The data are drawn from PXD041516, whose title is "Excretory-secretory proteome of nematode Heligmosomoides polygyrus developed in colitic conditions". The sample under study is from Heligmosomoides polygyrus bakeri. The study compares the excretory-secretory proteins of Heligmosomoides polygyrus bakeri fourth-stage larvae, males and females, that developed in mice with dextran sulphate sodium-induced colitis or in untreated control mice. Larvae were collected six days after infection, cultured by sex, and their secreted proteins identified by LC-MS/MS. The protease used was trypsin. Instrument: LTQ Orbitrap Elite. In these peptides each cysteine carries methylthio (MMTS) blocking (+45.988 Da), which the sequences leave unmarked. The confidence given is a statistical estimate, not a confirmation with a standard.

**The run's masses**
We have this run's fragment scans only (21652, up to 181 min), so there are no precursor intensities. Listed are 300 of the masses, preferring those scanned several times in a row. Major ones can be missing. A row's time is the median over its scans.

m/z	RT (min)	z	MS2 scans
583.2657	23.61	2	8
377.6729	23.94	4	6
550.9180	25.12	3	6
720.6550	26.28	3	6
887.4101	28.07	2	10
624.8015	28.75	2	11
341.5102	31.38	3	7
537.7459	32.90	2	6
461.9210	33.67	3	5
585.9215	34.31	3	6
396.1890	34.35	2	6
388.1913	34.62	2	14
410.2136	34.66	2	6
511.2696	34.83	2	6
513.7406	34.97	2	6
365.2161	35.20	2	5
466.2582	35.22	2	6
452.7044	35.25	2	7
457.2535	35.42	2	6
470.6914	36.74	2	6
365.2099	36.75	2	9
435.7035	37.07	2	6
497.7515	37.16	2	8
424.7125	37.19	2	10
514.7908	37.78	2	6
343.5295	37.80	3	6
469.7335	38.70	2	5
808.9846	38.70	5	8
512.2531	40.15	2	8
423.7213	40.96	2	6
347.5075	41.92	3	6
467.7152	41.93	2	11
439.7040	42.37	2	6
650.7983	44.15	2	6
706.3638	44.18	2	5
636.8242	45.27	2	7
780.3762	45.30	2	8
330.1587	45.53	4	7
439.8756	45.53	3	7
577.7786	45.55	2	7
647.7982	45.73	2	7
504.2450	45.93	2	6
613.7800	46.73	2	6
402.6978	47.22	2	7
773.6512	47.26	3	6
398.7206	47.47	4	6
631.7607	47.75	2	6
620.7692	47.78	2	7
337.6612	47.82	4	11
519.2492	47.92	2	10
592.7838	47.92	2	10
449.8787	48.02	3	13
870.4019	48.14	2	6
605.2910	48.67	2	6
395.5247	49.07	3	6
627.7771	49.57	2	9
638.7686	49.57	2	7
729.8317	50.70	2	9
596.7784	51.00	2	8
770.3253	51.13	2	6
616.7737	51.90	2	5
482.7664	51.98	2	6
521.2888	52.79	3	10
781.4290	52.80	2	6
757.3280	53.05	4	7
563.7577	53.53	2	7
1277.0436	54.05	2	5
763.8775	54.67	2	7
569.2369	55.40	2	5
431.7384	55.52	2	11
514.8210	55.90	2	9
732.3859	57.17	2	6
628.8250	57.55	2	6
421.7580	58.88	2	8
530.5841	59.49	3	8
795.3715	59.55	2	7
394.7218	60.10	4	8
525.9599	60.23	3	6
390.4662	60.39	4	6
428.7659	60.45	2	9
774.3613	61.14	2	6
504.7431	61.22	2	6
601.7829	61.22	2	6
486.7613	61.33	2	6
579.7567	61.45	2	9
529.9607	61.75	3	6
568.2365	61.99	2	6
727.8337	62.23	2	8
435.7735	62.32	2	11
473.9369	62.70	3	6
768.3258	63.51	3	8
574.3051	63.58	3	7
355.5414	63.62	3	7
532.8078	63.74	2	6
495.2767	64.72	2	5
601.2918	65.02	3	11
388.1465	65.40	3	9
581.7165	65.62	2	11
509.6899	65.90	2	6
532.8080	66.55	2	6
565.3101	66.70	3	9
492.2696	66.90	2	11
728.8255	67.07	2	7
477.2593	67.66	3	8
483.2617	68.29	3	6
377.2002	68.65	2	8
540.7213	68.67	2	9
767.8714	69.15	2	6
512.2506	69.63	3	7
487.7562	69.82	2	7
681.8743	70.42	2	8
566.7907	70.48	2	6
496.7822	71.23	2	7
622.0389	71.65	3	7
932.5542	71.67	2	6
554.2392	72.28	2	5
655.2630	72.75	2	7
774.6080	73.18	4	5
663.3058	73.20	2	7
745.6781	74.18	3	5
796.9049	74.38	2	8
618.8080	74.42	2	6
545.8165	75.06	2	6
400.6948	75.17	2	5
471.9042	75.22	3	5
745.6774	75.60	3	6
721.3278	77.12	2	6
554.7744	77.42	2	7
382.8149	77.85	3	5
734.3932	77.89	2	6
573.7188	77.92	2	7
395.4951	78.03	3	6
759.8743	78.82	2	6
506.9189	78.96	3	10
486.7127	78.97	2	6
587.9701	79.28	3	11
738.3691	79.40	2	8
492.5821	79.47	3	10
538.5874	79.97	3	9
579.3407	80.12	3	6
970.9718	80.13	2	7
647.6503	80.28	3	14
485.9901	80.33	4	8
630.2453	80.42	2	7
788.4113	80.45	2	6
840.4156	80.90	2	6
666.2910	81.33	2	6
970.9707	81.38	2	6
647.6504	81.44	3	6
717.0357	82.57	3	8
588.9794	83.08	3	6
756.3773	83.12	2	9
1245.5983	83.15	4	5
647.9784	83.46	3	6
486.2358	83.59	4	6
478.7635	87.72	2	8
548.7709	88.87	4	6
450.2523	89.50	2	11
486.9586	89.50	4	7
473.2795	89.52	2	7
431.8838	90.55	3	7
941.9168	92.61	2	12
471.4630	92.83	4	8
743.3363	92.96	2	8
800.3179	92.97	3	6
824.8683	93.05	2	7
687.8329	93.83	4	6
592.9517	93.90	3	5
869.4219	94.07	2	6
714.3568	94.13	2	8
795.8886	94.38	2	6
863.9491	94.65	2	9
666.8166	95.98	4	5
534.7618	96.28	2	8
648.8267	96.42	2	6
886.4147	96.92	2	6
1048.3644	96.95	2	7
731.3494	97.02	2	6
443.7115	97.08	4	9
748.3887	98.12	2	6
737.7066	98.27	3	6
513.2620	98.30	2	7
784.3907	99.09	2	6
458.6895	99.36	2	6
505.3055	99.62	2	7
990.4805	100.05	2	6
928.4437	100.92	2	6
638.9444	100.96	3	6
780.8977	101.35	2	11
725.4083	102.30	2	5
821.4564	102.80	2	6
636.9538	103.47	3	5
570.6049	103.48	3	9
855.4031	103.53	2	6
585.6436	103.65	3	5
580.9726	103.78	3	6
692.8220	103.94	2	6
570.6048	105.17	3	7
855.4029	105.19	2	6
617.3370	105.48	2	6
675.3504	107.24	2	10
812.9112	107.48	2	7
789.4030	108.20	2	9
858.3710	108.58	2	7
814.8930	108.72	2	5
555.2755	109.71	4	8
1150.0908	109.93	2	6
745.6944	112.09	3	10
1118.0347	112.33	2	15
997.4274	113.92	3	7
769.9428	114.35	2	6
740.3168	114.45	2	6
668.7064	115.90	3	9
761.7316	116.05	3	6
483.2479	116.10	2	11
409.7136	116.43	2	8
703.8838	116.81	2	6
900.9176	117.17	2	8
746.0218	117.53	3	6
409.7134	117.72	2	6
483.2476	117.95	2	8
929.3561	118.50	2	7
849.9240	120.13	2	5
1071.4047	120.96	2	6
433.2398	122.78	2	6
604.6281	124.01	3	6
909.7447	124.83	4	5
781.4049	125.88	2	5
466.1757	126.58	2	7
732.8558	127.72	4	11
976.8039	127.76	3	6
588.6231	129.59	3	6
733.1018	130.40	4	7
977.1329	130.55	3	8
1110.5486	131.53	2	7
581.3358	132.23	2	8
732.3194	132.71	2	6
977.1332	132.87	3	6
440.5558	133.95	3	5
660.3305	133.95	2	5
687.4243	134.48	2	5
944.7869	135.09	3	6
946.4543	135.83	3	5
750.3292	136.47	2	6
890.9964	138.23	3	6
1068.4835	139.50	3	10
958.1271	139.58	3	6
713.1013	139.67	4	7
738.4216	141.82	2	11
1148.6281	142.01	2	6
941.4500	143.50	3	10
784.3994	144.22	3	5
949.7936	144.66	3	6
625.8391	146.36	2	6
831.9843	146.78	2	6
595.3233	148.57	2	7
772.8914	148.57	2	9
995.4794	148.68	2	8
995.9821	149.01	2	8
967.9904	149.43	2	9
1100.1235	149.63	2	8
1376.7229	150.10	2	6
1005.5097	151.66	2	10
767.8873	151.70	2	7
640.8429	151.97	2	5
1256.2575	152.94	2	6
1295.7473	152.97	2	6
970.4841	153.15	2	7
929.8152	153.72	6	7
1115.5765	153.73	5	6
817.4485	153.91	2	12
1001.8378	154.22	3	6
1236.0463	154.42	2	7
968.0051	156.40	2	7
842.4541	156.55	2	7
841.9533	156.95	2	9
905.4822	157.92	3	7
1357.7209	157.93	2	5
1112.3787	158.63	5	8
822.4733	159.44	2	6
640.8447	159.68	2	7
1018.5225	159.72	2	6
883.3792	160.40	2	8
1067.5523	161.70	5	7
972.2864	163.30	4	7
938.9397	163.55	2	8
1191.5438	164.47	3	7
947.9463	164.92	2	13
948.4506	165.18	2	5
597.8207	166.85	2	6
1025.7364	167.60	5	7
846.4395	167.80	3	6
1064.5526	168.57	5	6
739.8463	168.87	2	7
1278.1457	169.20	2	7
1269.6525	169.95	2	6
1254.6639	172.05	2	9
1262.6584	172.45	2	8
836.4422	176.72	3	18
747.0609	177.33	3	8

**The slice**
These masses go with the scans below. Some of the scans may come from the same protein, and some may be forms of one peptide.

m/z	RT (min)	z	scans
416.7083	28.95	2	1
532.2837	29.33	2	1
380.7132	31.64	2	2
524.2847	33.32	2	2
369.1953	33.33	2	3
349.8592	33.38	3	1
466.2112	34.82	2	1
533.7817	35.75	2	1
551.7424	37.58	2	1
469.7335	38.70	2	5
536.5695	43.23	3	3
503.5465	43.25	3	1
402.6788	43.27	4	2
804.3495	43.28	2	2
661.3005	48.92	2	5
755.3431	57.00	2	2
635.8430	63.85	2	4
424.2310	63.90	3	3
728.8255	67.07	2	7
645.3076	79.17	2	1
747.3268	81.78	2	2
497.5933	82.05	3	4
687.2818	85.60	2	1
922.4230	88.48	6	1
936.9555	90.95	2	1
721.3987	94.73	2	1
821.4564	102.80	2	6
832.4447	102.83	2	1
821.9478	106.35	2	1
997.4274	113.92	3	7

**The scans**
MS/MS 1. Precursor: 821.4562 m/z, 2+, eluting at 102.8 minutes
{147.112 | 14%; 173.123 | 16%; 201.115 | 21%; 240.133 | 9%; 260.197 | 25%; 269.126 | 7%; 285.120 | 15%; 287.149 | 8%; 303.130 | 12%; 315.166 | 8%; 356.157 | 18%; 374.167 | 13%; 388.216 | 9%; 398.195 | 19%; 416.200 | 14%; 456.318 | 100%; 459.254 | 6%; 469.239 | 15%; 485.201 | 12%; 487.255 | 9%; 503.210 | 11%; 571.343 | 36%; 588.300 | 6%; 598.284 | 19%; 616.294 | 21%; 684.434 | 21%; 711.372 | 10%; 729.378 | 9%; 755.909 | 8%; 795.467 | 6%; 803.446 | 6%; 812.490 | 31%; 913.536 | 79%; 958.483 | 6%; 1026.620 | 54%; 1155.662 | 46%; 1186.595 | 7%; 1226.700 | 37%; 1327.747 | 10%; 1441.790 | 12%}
Interpreted peaks: y1 147.112, y2 260.197, y4 456.318, y5 571.343, y6 684.434, y7 812.490, y8 913.536, y9 1026.620, y10 1155.662, y11 1226.700, y12 1327.747, y14 1441.790, b4 315.166, b6 487.255, b7 616.294, b8 729.378, b10 958.483, b12 1186.595, y7-NH3 795.467, y15-H2O 2+ 755.909, b3-H2O 240.133, b6-H2O 469.239, b7-H2O 598.284, b8-H2O 711.372, a6 459.254, a7 588.300, int SGGT 303.130
Plausible peptides:
  LSGGTAELTQIDPVLK	almost certain

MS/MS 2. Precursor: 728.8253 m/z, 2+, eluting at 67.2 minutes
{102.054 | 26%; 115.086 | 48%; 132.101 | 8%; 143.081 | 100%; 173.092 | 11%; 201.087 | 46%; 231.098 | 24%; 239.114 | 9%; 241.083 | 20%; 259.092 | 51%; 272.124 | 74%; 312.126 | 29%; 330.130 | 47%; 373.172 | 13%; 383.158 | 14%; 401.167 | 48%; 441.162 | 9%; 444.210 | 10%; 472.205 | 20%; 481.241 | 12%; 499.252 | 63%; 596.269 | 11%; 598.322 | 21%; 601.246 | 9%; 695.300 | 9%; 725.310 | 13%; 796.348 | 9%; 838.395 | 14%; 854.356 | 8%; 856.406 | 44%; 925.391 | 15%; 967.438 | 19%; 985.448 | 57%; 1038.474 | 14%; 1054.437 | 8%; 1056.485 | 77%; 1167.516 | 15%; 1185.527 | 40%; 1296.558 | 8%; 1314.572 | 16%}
Interpreted peaks: y1 132.101, y4 499.252, y5 598.322, y7 856.406, y8 985.448, y9 1056.485, y10 1185.527, y11 1314.572, b2 143.081, b3 272.124, b4 401.167, b5 472.205, b6 601.246, y4-H2O 481.241, y7-H2O 838.395, y8-H2O 967.438, y9-H2O 1038.474, y10-H2O 1167.516, y11-H2O 1296.558, b4-H2O 383.158, a2 115.086, a4 373.172, a5 444.210, int AE-CO 173.092, int AE 201.087, int TE 231.098, int HT 239.114, int EE-H2O 241.083, int EE 259.092, int AEE 330.130, E immonium 102.054
Plausible peptides:
  AAEEAEEEVHTEL	almost certain

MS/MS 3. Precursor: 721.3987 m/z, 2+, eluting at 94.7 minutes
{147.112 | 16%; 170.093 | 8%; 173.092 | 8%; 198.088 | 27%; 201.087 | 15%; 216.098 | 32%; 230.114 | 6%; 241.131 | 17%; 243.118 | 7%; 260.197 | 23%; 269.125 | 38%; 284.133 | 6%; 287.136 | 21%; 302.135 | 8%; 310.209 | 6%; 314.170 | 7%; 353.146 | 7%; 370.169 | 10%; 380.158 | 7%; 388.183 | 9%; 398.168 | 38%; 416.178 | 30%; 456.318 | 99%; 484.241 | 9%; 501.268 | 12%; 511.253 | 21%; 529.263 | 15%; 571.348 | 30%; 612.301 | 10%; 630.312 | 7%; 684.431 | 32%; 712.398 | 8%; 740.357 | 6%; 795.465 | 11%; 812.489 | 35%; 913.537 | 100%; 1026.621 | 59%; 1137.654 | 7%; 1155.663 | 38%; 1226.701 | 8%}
Compared with scan 1, this peptide measures about 200.12 Da lighter. Shared peaks include scan 1's y4, y5, y6, y7, y8, y9, y10 and y11. Shifted by that mass: scan 1's b6 to 287.136 (b4 here), b7 to 416.178 (b5 here), b8 to 529.263 (b6 here).
Interpreted peaks: y1 147.112, y2 260.197, y4 456.318, y5 571.348, y6 684.431, y7 812.489, y8 913.537, y9 1026.621, y10 1155.663, y11 1226.701, b3 216.098, b4 287.136, b5 416.178, b6 529.263, b7 630.312, y7-NH3 795.465, y10-H2O 1137.654, b3-H2O 198.088, b4-H2O 269.125, b5-H2O 398.168, b6-H2O 511.253, b7-H2O 612.301, b8-H2O 740.357, a5 388.183, a6 501.268, parent-H2O 2+ 712.398, int TA 173.092, int AE 201.087, int TQ 230.114, int TAE 302.135, int AEL 314.170
Plausible peptides:
  GGTAELTQIDPVLK	almost certain

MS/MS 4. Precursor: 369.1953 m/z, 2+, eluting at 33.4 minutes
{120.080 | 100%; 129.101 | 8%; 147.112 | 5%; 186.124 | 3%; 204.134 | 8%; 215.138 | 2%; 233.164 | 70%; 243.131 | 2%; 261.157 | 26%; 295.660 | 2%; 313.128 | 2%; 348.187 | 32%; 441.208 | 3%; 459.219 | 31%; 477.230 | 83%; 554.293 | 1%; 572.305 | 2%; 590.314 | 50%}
Interpreted peaks: y1 147.112, y2 204.134, y4 348.187, y6 590.314, y6 2+ 295.660, b2 261.157, b4 477.230, y1-H2O 129.101, y2-H2O 186.124, y6-H2O 572.305, b4-H2O 459.219, a2 233.164, int LE-CO 215.138, int LE 243.131, F immonium 120.080
Plausible peptides:
  FLESGGK	almost certain

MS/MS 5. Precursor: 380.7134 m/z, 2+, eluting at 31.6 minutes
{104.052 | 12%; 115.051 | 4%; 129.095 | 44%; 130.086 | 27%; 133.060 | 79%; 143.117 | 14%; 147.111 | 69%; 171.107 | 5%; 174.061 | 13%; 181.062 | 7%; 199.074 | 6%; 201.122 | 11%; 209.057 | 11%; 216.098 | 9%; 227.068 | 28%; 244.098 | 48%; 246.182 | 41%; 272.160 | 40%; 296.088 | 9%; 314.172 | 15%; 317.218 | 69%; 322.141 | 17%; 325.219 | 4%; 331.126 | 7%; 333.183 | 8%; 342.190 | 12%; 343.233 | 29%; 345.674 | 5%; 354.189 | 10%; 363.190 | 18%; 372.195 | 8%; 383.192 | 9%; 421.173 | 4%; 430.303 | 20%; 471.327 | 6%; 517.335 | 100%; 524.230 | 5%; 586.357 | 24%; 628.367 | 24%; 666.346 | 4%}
Interpreted peaks: y1 147.111, y2 246.182, y3 317.218, y4 430.303, y5 517.335, b3 331.126, y1-NH3 130.086, y6-NH3 628.367, b2-NH3 227.068, a2 216.098, int SI 201.122, int SIA 272.160
Plausible peptides:
  DQSIAVK	almost certain

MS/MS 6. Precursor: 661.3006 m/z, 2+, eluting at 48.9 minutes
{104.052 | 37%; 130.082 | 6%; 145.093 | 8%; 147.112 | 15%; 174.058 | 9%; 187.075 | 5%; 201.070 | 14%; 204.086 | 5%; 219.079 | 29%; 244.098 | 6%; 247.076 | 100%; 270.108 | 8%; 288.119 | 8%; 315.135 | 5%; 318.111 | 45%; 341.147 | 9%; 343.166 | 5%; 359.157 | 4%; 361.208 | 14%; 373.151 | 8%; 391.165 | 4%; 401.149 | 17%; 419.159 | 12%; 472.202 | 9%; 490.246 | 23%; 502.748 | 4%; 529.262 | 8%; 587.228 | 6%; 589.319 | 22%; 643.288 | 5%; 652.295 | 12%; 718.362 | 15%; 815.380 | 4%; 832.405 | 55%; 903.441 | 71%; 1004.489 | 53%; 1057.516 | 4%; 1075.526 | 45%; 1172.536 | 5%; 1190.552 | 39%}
Interpreted peaks: y1 147.112, y3 361.208, y4 490.246, y5 589.319, y6 718.362, y7 832.405, y8 903.441, y9 1004.489, y9 2+ 502.748, y10 1075.526, y11 1190.552, b2 247.076, b3 318.111, b4 419.159, y7-NH3 815.380, y10-H2O 1057.516, y10-H2O 2+ 529.262, y11-H2O 1172.536, b4-H2O 401.149, a2 219.079, a4 391.165, parent-H2O 2+ 652.295, int DAT-H2O 270.108, int DAT 288.119, int DATA 359.157, int NEVE 472.202, M immonium 104.052
Plausible peptides:
  MDATANEVEDVK	almost certain

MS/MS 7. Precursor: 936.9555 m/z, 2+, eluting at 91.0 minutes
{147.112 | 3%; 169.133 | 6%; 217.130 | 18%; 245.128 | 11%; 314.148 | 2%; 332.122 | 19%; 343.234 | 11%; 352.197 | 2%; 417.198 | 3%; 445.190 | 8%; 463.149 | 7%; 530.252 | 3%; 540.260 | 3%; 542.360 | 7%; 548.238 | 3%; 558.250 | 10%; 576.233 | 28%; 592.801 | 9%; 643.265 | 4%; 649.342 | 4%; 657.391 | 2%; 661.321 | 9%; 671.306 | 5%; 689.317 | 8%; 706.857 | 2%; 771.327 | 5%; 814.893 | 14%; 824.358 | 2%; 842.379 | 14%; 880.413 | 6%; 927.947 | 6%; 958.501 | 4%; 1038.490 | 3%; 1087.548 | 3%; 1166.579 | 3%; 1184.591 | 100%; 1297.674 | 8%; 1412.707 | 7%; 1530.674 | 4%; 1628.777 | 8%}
Interpreted peaks: y1 147.112, y3 343.234, y5 542.360, y6 657.391, y8 958.501, y9 1087.548, y10 1184.591, y10 2+ 592.801, y11 1297.674, y11 2+ 649.342, y12 1412.707, y12 2+ 706.857, y14 1628.777, y14 2+ 814.893, y15 2+ 880.413, b2 245.128, b5 576.233, b6 689.317, b13 1530.674, y10-H2O 1166.579, b6-H2O 671.306, a5 548.238, a6 661.321, parent-H2O 2+ 927.947, int SEDI 445.190, int MSED 463.149, int PEDWDK 771.327
Plausible peptides:
  LMSEDIPEDWDKAPVK	almost certain

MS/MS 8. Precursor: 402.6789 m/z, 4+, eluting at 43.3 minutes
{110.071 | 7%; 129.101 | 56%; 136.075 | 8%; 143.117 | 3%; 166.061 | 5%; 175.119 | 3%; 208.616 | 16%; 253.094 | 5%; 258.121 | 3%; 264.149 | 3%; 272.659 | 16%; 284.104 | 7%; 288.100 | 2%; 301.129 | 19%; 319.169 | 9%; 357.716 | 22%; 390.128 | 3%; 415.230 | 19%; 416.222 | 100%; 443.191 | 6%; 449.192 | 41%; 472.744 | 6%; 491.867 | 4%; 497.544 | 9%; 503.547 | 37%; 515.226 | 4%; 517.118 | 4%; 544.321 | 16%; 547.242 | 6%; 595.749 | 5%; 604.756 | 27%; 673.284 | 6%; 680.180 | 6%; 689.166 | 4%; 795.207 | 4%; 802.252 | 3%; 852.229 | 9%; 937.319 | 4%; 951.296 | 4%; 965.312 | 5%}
Interpreted peaks: y1 175.119, y3 319.169, y4 416.222, y4 2+ 208.616, y5 544.321, y7 2+ 357.716, y8 2+ 415.230, y9 2+ 472.744, y10 2+ 547.242, y11 2+ 604.756, y12 2+ 673.284, y12 3+ 449.192, y13 3+ 503.547, b4 515.226, b6 2+ 390.128, b8 951.296, y5-NH3 2+ 264.149, y11-H2O 2+ 595.749, int HD 253.094, int YH 301.129, int HDCD 517.118, H immonium 110.071, Y immonium 136.075
Plausible peptides:
  VYHDCDDGIKPGSR	almost certain

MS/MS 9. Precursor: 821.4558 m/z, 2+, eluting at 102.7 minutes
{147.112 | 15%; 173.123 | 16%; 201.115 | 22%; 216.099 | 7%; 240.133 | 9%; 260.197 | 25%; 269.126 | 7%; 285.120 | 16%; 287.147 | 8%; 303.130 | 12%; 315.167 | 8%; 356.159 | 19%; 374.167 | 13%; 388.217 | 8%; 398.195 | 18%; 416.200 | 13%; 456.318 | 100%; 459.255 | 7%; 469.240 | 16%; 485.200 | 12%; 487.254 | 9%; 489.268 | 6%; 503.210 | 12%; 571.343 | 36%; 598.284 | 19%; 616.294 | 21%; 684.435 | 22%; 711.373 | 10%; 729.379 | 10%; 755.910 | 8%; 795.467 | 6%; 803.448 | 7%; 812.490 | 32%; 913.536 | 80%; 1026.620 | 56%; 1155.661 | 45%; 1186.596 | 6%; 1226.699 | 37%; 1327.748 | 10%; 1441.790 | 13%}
Same precursor as scan 1 and at about the same time. Recurring here: that scan's y6, y7, y8, y9, y10, y11, y12 and y14.
Interpreted peaks: y1 147.112, y2 260.197, y4 456.318, y5 571.343, y6 684.435, y7 812.490, y8 913.536, y9 1026.620, y10 1155.661, y11 1226.699, y12 1327.748, y14 1441.790, b4 315.167, b6 487.254, b7 616.294, b8 729.379, b12 1186.596, y7-NH3 795.467, y15-H2O 2+ 755.910, b3-H2O 240.133, b6-H2O 469.240, b7-H2O 598.284, b8-H2O 711.373, a6 459.255, int GGT 216.099, int SGGT 303.130
Plausible peptides:
  LSGGTAELTQIDPVLK	almost certain

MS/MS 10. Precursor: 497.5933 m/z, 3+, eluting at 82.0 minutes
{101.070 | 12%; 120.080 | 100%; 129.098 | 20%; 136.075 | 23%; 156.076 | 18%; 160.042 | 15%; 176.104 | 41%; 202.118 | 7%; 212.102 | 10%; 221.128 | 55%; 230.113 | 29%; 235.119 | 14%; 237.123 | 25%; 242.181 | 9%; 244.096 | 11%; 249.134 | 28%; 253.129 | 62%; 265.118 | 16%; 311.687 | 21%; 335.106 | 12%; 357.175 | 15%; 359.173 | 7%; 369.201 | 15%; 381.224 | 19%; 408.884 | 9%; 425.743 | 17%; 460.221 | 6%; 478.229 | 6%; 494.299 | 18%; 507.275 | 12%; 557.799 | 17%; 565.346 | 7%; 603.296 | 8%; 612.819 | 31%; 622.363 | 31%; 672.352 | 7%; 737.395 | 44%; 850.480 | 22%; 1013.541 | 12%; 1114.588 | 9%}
Interpreted peaks: y1 156.076, y2 253.129, y3 381.224, y5 565.346, y6 622.363, y6 2+ 311.687, y7 737.395, y7 2+ 369.201, y8 850.480, y8 2+ 425.743, y9 1013.541, y9 2+ 507.275, y10 1114.588, y10 2+ 557.799, y12 2+ 672.352, b4 478.229, y2-H2O 235.119, y11-H2O 2+ 612.819, b3-H2O 359.173, b4-H2O 460.221, a2 221.128, int TQ-CO 202.118, int TQ-H2O 212.102, int TQ 230.113, int TY-CO 237.123, int TY 265.118, int LDGA 357.175, Q immonium 101.070, F immonium 120.080, Y immonium 136.075
Plausible peptides:
  FTQTYLDGALKPH	almost certain

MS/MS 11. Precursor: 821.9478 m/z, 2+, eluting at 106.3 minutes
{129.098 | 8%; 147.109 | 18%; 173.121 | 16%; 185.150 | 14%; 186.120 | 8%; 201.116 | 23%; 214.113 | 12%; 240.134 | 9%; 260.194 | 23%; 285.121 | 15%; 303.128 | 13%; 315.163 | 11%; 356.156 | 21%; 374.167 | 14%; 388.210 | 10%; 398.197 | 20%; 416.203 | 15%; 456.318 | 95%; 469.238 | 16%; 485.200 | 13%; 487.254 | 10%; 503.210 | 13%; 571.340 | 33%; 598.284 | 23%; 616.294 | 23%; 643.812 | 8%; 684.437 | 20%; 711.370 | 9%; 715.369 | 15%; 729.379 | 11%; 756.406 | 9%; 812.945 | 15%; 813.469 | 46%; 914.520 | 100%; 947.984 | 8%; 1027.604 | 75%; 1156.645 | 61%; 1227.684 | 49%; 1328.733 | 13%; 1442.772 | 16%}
Relative to scan 1, the neutral mass is about 0.98 Da heavier. The peaks in common include scan 1's b4, b6, b7, b8, y2, y4 and y5. Moved by the same mass: scan 1's y7 to 813.469, y8 to 914.520, y9 to 1027.604, y10 to 1156.645, y11 to 1227.684.
Interpreted peaks: y2 260.194, y4 456.318, y5 571.340, y7 813.469, y8 914.520, y9 1027.604, y10 1156.645, y11 1227.684, y12 1328.733, y14 1442.772, b4 315.163, b6 487.254, b7 616.294, b8 729.379, y15-H2O 2+ 756.406, b3-H2O 240.134, b6-H2O 469.238, b7-H2O 598.284, b8-H2O 711.370, parent-H2O 2+ 812.945, int SGGT 303.128
Plausible peptides:
  LSGGTAELTQ(deam)IDPVLK	almost certain

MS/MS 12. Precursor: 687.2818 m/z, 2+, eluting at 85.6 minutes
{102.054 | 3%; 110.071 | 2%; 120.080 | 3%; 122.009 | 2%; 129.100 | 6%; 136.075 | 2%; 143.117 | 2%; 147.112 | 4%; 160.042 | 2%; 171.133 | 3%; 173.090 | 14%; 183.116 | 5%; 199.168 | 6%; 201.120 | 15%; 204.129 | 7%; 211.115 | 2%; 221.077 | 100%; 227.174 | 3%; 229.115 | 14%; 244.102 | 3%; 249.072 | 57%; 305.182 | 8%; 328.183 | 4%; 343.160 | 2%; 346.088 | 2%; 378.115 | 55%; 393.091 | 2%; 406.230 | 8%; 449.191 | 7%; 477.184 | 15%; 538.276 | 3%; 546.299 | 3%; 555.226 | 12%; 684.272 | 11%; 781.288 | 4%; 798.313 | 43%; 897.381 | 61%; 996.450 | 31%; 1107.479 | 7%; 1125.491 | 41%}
Interpreted peaks: y1 147.112, y3 305.182, y4 406.230, y5 555.226, y6 684.272, y7 798.313, y8 897.381, y8 2+ 449.191, y9 996.450, y10 1125.491, b2 249.072, b3 378.115, b4 477.184, y7-NH3 781.288, y10-H2O 1107.479, a1 122.009, a2 221.077, int VNE 343.160, int NEC 393.091, E immonium 102.054
Plausible peptides:
  CVEVVNECTTGK	almost certain

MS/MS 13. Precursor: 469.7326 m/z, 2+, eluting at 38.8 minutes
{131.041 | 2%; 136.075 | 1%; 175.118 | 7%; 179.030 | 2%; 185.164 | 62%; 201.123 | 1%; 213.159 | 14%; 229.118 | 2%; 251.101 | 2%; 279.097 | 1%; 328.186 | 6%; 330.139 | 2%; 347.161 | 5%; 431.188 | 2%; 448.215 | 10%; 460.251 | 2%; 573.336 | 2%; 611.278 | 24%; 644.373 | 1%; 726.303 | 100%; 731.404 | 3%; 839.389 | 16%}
Interpreted peaks: y1 175.118, y4 448.215, y5 611.278, y6 726.303, y7 839.389, b2 213.159, b3 328.186, y3-NH3 330.139, y4-NH3 431.188, a2 185.164, int ID-CO 201.123, int ID 229.118, int DY-CO 251.101, int DY 279.097, Y immonium 136.075
Plausible peptides:
  VIDYTGDR	almost certain

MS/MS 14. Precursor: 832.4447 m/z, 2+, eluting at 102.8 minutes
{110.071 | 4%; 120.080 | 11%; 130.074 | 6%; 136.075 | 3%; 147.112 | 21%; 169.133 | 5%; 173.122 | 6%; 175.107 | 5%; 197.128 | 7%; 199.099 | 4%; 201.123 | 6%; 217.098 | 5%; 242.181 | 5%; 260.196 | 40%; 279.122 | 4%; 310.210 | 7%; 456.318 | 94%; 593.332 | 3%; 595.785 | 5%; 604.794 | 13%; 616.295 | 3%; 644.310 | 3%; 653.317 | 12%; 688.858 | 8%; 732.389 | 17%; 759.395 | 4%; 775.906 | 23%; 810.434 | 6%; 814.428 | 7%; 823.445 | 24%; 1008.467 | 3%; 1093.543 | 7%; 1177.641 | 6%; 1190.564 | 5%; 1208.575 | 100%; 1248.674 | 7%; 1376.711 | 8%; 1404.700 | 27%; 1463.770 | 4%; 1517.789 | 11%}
Relative to scan 1, the neutral mass is about 21.98 Da heavier. The peaks in common include scan 1's b7, y1, y2 and y4. Shifted by that mass: scan 1's b12 to 1208.575, y5 to 593.332, y10 to 1177.641, y11 to 1248.674, y14 to 1463.770.
Interpreted peaks: y1 147.112, y2 260.196, y4 456.318, y5 593.332, y10 1177.641, y11 1248.674, y14 1463.770, y14 2+ 732.389, y15 2+ 775.906, b2 201.123, b7 616.295, b12 1208.575, b14 1404.700, b15 1517.789, b12-H2O 1190.564, a14 1376.711, parent-H2O 2+ 823.445, int PV-CO 169.133, int PV 197.128, int PVL 310.210
Plausible peptides:
  LSGGTAELTQIDPVLK with a sodium ion in place of a proton (+21.982 Da) (unlocalised)	highly likely

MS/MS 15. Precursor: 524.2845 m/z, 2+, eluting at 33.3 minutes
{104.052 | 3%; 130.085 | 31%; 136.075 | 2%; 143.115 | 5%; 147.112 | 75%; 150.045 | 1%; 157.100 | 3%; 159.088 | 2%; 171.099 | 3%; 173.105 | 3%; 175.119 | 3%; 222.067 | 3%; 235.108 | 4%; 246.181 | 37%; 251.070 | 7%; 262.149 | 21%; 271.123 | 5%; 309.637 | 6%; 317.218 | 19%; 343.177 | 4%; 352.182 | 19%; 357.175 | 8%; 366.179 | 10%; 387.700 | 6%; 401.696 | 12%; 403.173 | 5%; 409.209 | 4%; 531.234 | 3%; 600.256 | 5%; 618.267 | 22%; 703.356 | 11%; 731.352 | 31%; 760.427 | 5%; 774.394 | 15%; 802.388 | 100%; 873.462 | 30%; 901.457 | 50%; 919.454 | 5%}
Against scan 5, the neutral mass is about 287.14 Da heavier. Shared peaks include scan 5's y1, y2 and y3. Moved by the same mass: that scan's b3 to 618.267 (b5 here).
Interpreted peaks: y1 147.112, y2 246.181, y3 317.218, y7 760.427, b3 403.173, b4 531.234, b5 618.267, b5 2+ 309.637, b6 731.352, b6 2+ 366.179, b7 802.388, b7 2+ 401.696, b8 901.457, y1-NH3 130.085, b2-NH3 271.123, b5-H2O 600.256, b6-H2O 2+ 357.175, a6 703.356, a7 774.394, a8 873.462, M immonium 104.052
Plausible peptides:
  MRDQSIAVK	almost certain

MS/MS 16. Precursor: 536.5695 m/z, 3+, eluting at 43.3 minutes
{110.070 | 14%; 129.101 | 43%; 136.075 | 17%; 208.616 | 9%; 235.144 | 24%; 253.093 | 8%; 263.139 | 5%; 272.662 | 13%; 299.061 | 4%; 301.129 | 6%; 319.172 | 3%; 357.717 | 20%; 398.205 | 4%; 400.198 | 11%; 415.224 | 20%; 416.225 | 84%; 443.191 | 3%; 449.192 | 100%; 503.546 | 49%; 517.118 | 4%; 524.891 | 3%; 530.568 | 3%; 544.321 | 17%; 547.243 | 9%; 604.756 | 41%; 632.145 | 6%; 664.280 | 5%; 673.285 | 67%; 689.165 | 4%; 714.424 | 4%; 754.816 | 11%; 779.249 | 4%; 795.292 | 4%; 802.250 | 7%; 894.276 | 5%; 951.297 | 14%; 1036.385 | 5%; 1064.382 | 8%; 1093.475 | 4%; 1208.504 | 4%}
Same neutral mass as scan 8, at another charge and at about the same time. Shared peaks include scan 8's y4 2+, y5, y7 2+, y10 2+, y11 2+, y12 2+, y12 3+ and y13 3+.
Interpreted peaks: y3 319.172, y4 416.225, y4 2+ 208.616, y5 544.321, y5 2+ 272.662, y7 714.424, y7 2+ 357.717, y10 1093.475, y10 2+ 547.243, y11 1208.504, y11 2+ 604.756, y12 2+ 673.285, y12 3+ 449.192, y13 2+ 754.816, y13 3+ 503.546, b2 263.139, b3 400.198, b6 779.249, b7 894.276, b8 951.297, b9 1064.382, y12-H2O 2+ 664.280, a2 235.144, a9 1036.385, parent-H2O 3+ 530.568, int HD 253.093, int YH 301.129, int HDCD 517.118, H immonium 110.070, Y immonium 136.075
Plausible peptides:
  VYHDCDDGIKPGSR	almost certain

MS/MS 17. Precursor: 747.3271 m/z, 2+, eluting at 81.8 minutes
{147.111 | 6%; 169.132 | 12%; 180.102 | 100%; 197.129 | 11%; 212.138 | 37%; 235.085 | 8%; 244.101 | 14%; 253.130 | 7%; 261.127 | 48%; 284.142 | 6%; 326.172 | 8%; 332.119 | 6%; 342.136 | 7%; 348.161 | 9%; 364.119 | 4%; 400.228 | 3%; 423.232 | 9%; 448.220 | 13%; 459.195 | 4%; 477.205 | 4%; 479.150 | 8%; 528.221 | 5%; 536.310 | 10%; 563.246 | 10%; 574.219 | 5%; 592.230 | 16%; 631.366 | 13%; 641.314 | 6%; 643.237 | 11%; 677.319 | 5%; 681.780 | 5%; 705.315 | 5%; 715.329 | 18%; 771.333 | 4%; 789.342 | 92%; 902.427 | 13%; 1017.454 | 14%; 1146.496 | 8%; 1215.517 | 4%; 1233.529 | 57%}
Interpreted peaks: y1 147.111, y3 448.220, y4 563.246, y6 789.342, y7 902.427, y8 1017.454, y9 1146.496, y10 1233.529, b2 261.127, b3 348.161, b4 477.205, b5 592.230, b6 705.315, y6-H2O 771.333, y10-H2O 1215.517, y11-H2O 2+ 681.780, b2-CH4SO 197.129, b4-H2O 459.195, b5-H2O 574.219, b6-CH4SO 641.314, a6 677.319, parent-CH4SO 2+ 715.329, int DIP 326.172, int M(ox)SE 364.119, int PEDWD 643.237
Plausible peptides:
  LM(ox)SEDIPEDWDK	almost certain

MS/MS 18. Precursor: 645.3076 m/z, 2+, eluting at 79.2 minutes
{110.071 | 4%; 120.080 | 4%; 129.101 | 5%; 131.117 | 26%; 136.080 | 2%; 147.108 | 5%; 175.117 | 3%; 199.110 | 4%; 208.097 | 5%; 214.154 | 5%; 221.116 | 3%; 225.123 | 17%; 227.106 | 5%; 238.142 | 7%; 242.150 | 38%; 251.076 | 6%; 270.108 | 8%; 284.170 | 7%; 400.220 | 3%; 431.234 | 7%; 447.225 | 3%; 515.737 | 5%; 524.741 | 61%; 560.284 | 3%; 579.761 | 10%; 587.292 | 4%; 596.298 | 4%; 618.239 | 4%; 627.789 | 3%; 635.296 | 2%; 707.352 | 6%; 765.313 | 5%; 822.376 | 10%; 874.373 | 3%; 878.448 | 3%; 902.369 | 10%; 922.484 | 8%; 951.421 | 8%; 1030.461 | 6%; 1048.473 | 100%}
Interpreted peaks: y2 284.170, y3 431.234, y4 560.284, y5 707.352, y6 822.376, y7 951.421, y8 1048.473, y8 2+ 524.741, b2 242.150, y1-H2O 129.101, y8-H2O 1030.461, y8-H2O 2+ 515.737, y9-H2O 2+ 579.761, b2-NH3 225.123, a2 214.154, int PEDFE 618.239, int PEDFEF 765.313, H immonium 110.071, F immonium 120.080
Plausible peptides:
  LQPEDFEFHK	highly likely

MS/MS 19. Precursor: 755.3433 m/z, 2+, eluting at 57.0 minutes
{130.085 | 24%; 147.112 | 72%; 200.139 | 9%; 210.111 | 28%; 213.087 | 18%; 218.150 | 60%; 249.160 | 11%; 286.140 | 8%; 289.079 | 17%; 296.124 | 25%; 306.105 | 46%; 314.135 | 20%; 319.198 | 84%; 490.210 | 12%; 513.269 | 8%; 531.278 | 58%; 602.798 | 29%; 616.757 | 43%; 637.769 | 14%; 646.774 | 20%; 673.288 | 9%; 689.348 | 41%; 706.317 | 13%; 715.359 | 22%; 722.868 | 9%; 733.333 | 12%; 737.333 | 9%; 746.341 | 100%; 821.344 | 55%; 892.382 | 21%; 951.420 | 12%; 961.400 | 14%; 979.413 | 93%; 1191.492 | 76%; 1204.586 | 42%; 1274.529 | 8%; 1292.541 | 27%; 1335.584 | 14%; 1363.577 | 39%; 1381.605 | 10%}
Interpreted peaks: y1 147.112, y2 218.150, y3 319.198, y5 531.278, y7 689.348, y12 1204.586, y12 2+ 602.798, b2 306.105, b6 706.317, b7 821.344, b8 892.382, b9 979.413, b9 2+ 490.210, b11 1191.492, b12 1292.541, b12 2+ 646.774, b13 1363.577, y1-NH3 130.085, y2-H2O 200.139, y5-H2O 513.269, b2-NH3 289.079, b9-H2O 961.400, b12-H2O 1274.529, b12-H2O 2+ 637.769, b13-H2O 2+ 673.288, a9 951.420, a13 1335.584, parent-H2O 2+ 746.341, int PD 213.087, int VDA 286.140, int PDT-H2O 296.124, int PDT 314.135
Plausible peptides:
  CRPGFVDASPDTAK	almost certain

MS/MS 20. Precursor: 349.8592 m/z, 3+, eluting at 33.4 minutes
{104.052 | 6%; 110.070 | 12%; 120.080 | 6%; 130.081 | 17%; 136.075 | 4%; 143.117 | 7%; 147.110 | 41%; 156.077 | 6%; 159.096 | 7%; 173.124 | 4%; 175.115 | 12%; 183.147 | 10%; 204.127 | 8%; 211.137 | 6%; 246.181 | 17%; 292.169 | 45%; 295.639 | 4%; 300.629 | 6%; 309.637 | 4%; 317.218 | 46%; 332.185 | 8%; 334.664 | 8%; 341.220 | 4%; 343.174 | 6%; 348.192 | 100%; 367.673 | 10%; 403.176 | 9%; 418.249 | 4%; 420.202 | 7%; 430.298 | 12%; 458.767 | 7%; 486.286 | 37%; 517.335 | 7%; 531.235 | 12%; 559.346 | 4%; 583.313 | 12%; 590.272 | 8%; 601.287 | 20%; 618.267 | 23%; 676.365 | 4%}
Same neutral mass as scan 15, at another charge and at about the same time. Recurring here: that scan's b3, b4, b5, b5 2+, y1, y2 and y3.
Interpreted peaks: y1 147.110, y2 246.181, y3 317.218, y4 430.298, y5 517.335, y8 2+ 458.767, b3 403.176, b4 531.235, b5 618.267, b5 2+ 309.637, b5-H2O 2+ 300.629, a5 590.272, M immonium 104.052
Plausible peptides:
  MRDQSIAVK	almost certain

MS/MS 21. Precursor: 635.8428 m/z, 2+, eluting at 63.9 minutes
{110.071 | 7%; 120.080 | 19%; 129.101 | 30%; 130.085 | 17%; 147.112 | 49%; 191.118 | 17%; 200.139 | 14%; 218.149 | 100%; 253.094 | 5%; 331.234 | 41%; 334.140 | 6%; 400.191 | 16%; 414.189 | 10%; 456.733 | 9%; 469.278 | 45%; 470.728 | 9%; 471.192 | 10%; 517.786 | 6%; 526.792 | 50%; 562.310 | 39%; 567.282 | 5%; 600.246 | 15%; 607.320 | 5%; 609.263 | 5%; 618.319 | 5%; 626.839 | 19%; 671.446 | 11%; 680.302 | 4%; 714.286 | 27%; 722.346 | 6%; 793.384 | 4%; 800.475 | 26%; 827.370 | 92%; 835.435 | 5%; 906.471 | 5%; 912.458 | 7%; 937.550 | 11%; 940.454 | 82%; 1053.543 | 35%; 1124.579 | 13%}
Interpreted peaks: y1 147.112, y2 218.149, y3 331.234, y6 671.446, y8 937.550, y8 2+ 469.278, y9 2+ 526.792, y10 2+ 562.310, b3 334.140, b5 600.246, b6 714.286, b7 827.370, b7 2+ 414.189, b8 940.454, b8 2+ 470.728, b9 1053.543, b10 1124.579, y1-H2O 129.101, y1-NH3 130.085, y2-H2O 200.139, y9-H2O 2+ 517.786, a2 191.118, a8 912.458, parent-H2O 2+ 626.839, int DH 253.094, H immonium 110.071, F immonium 120.080
Plausible peptides:
  FADHENIIIAK	almost certain

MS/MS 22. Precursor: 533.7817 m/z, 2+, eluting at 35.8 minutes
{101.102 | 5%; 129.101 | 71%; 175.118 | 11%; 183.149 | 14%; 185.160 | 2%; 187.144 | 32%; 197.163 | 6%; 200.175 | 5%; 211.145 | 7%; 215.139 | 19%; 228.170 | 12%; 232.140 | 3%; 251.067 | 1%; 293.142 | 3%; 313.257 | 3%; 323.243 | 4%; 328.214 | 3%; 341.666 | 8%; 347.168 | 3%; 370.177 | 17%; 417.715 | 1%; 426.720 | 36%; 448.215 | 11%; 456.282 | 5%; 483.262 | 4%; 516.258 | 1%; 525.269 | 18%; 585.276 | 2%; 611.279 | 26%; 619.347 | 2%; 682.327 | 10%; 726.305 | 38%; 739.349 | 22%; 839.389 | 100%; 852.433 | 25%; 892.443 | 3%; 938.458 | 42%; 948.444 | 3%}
Relative to scan 13, this peptide measures about 128.10 Da heavier. The peaks in common include that scan's y1, y4, y5, y6 and y7. Moved by the same mass: that scan's b3 to 456.282 (b4 here).
Interpreted peaks: y1 175.118, y3 347.168, y4 448.215, y5 611.279, y6 726.305, y7 839.389, y8 938.458, b2 228.170, b4 456.282, b5 619.347, b8 892.443, b2-NH3 211.145, b3-H2O 323.243, a2 200.175, a3 313.257, parent-NH3 2+ 525.269
Plausible peptides:
  KVIDYTGDR	almost certain

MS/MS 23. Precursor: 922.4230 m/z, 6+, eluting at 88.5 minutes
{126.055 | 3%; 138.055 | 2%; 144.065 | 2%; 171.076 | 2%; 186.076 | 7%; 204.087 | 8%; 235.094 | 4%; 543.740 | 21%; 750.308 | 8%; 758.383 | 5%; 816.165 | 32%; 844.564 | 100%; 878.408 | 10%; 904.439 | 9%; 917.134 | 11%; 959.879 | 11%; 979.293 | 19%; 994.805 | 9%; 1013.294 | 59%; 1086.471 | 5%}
Interpreted peaks: -
Plausible peptides: no confident match

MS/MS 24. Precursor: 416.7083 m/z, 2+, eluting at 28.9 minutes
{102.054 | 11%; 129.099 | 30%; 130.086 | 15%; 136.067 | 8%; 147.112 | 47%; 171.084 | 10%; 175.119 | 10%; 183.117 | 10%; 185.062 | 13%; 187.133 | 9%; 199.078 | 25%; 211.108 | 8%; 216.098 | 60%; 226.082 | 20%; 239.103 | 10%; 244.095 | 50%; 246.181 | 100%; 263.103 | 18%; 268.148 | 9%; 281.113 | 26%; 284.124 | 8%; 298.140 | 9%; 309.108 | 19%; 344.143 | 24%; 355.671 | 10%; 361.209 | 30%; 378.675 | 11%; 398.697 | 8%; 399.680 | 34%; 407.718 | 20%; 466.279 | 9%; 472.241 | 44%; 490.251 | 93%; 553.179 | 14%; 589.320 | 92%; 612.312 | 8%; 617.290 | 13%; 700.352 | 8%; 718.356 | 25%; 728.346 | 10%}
Relative to scan 6, this peptide measures about 489.18 Da lighter. The peaks in common include that scan's y1, y3, y4, y5 and y6.
Interpreted peaks: y1 147.112, y2 246.181, y3 361.209, y4 490.251, y5 589.320, y6 718.356, b2 244.095, y1-NH3 130.086, y4-H2O 472.241, y6-H2O 700.352, b2-H2O 226.082, a2 216.098, int VED 344.143, E immonium 102.054
Plausible peptides:
  NEVEDVK	highly likely

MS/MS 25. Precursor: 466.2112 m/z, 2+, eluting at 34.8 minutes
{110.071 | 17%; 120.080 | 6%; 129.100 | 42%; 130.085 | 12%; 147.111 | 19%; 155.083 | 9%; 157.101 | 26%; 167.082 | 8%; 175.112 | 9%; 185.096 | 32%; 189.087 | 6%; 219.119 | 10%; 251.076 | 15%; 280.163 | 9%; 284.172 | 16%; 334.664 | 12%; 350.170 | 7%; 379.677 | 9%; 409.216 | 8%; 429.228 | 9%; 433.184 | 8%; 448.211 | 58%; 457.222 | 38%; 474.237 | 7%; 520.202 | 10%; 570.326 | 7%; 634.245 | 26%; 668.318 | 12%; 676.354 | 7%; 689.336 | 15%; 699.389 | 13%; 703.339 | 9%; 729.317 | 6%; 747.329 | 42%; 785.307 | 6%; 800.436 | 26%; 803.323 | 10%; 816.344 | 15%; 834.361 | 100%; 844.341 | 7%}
Interpreted peaks: y1 147.111, y2 284.172, y4 520.202, y5 634.245, y6 747.329, y7 834.361, b7 785.307, y1-NH3 130.085, y6-H2O 729.317, y7-H2O 816.344, b2-H2O 167.082, b3-H2O 280.163, H immonium 110.071
Plausible peptides:
  PSLNSCHK	almost certain

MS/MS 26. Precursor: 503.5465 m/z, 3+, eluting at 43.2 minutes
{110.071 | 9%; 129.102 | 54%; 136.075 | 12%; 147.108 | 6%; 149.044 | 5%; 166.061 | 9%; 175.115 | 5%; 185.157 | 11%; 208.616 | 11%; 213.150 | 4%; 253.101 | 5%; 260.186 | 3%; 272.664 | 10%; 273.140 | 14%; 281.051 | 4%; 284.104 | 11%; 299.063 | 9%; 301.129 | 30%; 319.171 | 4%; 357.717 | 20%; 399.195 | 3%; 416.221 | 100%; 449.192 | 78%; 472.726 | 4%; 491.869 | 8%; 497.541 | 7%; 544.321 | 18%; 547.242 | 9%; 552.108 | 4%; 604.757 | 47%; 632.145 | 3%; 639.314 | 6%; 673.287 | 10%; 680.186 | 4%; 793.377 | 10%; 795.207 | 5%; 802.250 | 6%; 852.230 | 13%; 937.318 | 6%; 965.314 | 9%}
Against scan 8, the neutral mass is about 99.07 Da lighter. Shared peaks include that scan's y4, y4 2+, y5, y7 2+, y10 2+, y11 2+, y12 2+ and y12 3+. Moved by the same mass: scan 8's b8 to 852.230 (b7 here).
Interpreted peaks: y3 319.171, y4 416.221, y4 2+ 208.616, y5 544.321, y5 2+ 272.664, y7 2+ 357.717, y10 2+ 547.242, y11 2+ 604.757, y12 2+ 673.287, y12 3+ 449.192, b2 301.129, b5 680.186, b6 795.207, b7 852.230, b8 965.314, y4-NH3 399.195, a8 937.318, parent-H2O 3+ 497.541, H immonium 110.071, Y immonium 136.075
Plausible peptides:
  YHDCDDGIKPGSR	almost certain

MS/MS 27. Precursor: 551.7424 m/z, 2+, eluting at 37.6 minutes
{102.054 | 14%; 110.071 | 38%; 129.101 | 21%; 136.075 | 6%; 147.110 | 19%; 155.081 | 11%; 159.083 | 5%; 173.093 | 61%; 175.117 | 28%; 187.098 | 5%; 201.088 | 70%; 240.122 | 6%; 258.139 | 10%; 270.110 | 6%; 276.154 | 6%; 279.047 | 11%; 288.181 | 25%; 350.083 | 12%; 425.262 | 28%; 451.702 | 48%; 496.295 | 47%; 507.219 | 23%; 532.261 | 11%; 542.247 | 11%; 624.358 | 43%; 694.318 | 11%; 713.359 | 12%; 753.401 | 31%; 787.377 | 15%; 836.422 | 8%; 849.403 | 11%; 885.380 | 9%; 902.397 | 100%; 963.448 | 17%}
Interpreted peaks: y1 175.117, y3 425.262, y4 496.295, y5 624.358, y6 753.401, y7 902.397, y7 2+ 451.702, b2 201.088, b3 350.083, y8-H2O 2+ 507.219, a2 173.093, int EC 279.047, E immonium 102.054, H immonium 110.071
Plausible peptides:
  AECEQAHIR	almost certain

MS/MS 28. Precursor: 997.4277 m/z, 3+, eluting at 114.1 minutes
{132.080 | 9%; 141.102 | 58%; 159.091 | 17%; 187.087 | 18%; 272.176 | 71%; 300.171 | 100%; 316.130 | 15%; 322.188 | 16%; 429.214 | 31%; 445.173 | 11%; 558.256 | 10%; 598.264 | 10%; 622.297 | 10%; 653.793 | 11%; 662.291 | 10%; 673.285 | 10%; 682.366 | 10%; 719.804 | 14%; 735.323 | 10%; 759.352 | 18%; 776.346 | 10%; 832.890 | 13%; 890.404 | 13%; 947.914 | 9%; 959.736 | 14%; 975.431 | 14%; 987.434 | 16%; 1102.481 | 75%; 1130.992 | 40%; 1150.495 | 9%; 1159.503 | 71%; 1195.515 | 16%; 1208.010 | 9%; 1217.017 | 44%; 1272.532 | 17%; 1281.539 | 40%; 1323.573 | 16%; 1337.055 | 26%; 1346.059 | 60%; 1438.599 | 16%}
Interpreted peaks: y2 322.188, y5 622.297, y6 759.352, y8 975.431, y10 1195.515, y10 2+ 598.264, y11 1323.573, y11 2+ 662.291, y12 1438.599, y12 2+ 719.804, y13 2+ 776.346, y14 2+ 832.890, y15 2+ 890.404, y16 2+ 947.914, y19 2+ 1102.481, y20 2+ 1130.992, y21 2+ 1159.503, y22 2+ 1217.017, y23 2+ 1281.539, y24 2+ 1346.059, y25 3+ 959.736, b2 300.171, b3 429.214, b4 558.256, b5 673.285, y17-H2O 2+ 987.434, y21-H2O 2+ 1150.495, y22-H2O 2+ 1208.010, y23-H2O 2+ 1272.532, y24-H2O 2+ 1337.055, a2 272.176, int WE 316.130, int WEE 445.173, W immonium 159.091
Plausible peptides:
  LWEEDGGPDPDDLLDQGYTDHNGEFR	almost certain

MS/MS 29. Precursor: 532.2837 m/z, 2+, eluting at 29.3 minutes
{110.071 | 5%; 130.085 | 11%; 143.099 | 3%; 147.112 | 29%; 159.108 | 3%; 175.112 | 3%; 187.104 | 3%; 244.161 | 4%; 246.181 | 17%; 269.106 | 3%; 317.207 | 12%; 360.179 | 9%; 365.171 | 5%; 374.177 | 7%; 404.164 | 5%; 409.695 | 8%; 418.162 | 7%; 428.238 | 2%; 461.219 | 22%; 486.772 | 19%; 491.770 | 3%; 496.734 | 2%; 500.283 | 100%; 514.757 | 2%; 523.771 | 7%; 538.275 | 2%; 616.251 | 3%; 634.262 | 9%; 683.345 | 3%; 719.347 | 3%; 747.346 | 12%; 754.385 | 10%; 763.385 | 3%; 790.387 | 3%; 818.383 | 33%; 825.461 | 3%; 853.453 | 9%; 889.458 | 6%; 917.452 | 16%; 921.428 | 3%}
Compared with scan 20, the neutral mass is about 16.00 Da heavier. Shared peaks include scan 20's y1 and y2. Shifted by that mass: that scan's b5 to 634.262.
Interpreted peaks: y1 147.112, y2 246.181, b5 634.262, b6 747.346, b6 2+ 374.177, b7 818.383, b7 2+ 409.695, b8 917.452, y1-NH3 130.085, b5-H2O 616.251, b6-CH4SO 683.345, b6-H2O 2+ 365.171, b7-CH4SO 754.385, b8-CH4SO 853.453, a6 719.347, a7 790.387, a8 889.458, parent-CH4SO 2+ 500.283, parent-NH3 2+ 523.771
Plausible peptides:
  M(ox)RDQSIAVK	highly likely

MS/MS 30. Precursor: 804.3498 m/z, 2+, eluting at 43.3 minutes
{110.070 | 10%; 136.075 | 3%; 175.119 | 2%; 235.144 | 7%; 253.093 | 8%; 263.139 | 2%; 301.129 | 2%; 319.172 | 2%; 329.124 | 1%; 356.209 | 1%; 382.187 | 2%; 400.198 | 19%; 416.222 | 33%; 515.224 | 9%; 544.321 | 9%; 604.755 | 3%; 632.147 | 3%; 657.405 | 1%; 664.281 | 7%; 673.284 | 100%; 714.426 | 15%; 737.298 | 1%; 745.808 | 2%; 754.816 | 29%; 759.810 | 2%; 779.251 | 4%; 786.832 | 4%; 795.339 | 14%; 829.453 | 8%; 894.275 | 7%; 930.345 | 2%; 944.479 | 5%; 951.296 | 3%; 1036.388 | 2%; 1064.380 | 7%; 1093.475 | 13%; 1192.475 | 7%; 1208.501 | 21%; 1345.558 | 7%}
Same neutral mass as scan 8, in a different charge state and at about the same time. Shared peaks include that scan's b4, b8, y1, y3, y4, y5, y11 2+ and y12 2+.
Interpreted peaks: y1 175.119, y3 319.172, y4 416.222, y5 544.321, y6 657.405, y7 714.426, y8 829.453, y9 944.479, y10 1093.475, y11 1208.501, y11 2+ 604.755, y12 1345.558, y12 2+ 673.284, y13 2+ 754.816, b2 263.139, b3 400.198, b4 515.224, b6 779.251, b7 894.275, b8 951.296, b9 1064.380, b10 1192.475, y12-H2O 2+ 664.281, y13-H2O 2+ 745.808, b3-H2O 382.187, a2 235.144, a9 1036.388, parent-H2O 2+ 795.339, int HD 253.093, int YH 301.129, H immonium 110.070, Y immonium 136.075
Plausible peptides:
  VYHDCDDGIKPGSR	almost certain

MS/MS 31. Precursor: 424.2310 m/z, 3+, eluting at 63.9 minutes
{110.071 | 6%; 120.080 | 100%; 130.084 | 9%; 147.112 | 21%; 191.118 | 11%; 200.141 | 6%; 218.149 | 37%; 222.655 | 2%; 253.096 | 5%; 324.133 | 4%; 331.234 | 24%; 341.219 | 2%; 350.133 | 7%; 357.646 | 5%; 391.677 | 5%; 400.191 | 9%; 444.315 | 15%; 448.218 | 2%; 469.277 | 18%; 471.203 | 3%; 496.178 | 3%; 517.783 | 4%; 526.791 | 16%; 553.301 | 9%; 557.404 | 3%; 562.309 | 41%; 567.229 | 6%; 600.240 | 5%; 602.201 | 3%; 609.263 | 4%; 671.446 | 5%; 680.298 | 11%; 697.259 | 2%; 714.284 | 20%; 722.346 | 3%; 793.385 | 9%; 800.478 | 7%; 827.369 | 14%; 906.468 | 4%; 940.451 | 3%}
The same neutral mass as scan 21, in a different charge state and at about the same time. Recurring here: scan 21's b8, y1, y2, y3, y6, y8 2+, y9 2+ and y10 2+.
Interpreted peaks: y1 147.112, y2 218.149, y3 331.234, y4 444.315, y5 557.404, y6 671.446, y8 2+ 469.277, y9 2+ 526.791, y10 2+ 562.309, b4 471.203, b5 600.240, b6 714.284, b6 2+ 357.646, b7 827.369, b8 940.451, y1-NH3 130.084, y2-H2O 200.141, y9-H2O 2+ 517.783, y10-H2O 2+ 553.301, b6-NH3 697.259, a2 191.118, int DH 253.096, int ADH 324.133, int NII 341.219, int DHEN 496.178, H immonium 110.071, F immonium 120.080
Plausible peptides:
  FADHENIIIAK	almost certain

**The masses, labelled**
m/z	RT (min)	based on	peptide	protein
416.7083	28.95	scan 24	NEVEDVK	protein disulfide-isomerase (A0A183FHF8)
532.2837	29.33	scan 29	M(ox)RDQSIAVK	Transthyretin-like family protein (A0A183FZH2)
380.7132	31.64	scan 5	DQSIAVK	Transthyretin-like family protein (A0A183FZH2)
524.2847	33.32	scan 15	MRDQSIAVK	Transthyretin-like family protein (A0A183FZH2)
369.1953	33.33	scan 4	FLESGGK	protein disulfide-isomerase (A0A183FHF8)
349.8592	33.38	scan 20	MRDQSIAVK	Transthyretin-like family protein (A0A183FZH2)
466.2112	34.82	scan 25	PSLNSCHK	EGF-like domain-containing protein (A0A183FQQ7)
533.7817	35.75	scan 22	KVIDYTGDR	protein disulfide-isomerase (A0A183FHF8)
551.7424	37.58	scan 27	AECEQAHIR	CYTOSOL_AP domain-containing protein (A0A183G0L3)
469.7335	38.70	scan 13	VIDYTGDR	protein disulfide-isomerase (A0A183FHF8)
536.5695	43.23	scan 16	VYHDCDDGIKPGSR	Transthyretin-like family protein (A0A183FZH2)
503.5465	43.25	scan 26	YHDCDDGIKPGSR	Transthyretin-like family protein (A0A183FZH2)
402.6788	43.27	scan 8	VYHDCDDGIKPGSR	Transthyretin-like family protein (A0A183FZH2)
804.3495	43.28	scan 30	VYHDCDDGIKPGSR	Transthyretin-like family protein (A0A183FZH2)
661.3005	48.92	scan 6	MDATANEVEDVK	protein disulfide-isomerase (A0A183FHF8)
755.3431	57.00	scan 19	CRPGFVDASPDTAK	EGF-like domain-containing protein (A0A183FQQ7)
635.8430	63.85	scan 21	FADHENIIIAK	protein disulfide-isomerase (A0A183FHF8)
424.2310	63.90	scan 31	FADHENIIIAK	protein disulfide-isomerase (A0A183FHF8)
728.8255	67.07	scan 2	AAEEAEEEVHTEL	protein disulfide-isomerase (A0A183FHF8)
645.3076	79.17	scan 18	LQPEDFEFHK	CYTOSOL_AP domain-containing protein (A0A183G0L3)
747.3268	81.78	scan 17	LM(ox)SEDIPEDWDK	protein disulfide-isomerase (A0A183FHF8)
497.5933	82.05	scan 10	FTQTYLDGALKPH	protein disulfide-isomerase (A0A183FHF8)
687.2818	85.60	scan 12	CVEVVNECTTGK	EGF-like domain-containing protein (A0A183FQQ7)
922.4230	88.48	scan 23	unassigned	-
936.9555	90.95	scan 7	LMSEDIPEDWDKAPVK	protein disulfide-isomerase (A0A183FHF8)
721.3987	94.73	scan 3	GGTAELTQIDPVLK	Transthyretin-like family protein (A0A183FZH2)
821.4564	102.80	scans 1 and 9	LSGGTAELTQIDPVLK	Transthyretin-like family protein (A0A183FZH2)
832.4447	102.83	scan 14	LSGGTAELTQIDPVLK, carrying a sodium ion in place of a proton (+21.982 Da) at an undetermined site	Transthyretin-like family protein (A0A183FZH2)
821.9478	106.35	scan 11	LSGGTAELTQ(deam)IDPVLK	Transthyretin-like family protein (A0A183FZH2)
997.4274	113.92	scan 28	LWEEDGGPDPDDLLDQGYTDHNGEFR	Transthyretin-like family protein (A0A183FZH2)

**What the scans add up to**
- Scans 1, 3, 5, 8, 9, 11, 14, 15, 16, 20, 26, 28, 29 and 30: 7 peptides of Transthyretin-like family protein (HPBE_LOCUS14156, A0A183FZH2). These scans cover residues 16-24 and 41-96 of its 135 residues.
- Scans 2, 4, 6, 7, 10, 13, 17, 21, 22, 24 and 31: 10 peptides of protein disulfide-isomerase (HPBE_LOCUS6202, A0A183FHF8). These scans cover residues 378-406, 450-472, 488-496, 504-510 and 521-533 of its 533 residues.
- Scans 12, 19 and 25: 3 peptides of EGF-like domain-containing protein (A0A183FQQ7). These scans cover residues 15-22, 132-143 and 163-176 of its 270 residues.
- Scans 18 and 27: 2 peptides of CYTOSOL_AP domain-containing protein (HPBE_LOCUS14642, A0A183G0L3). These scans cover residues 344-362 of its 429 residues.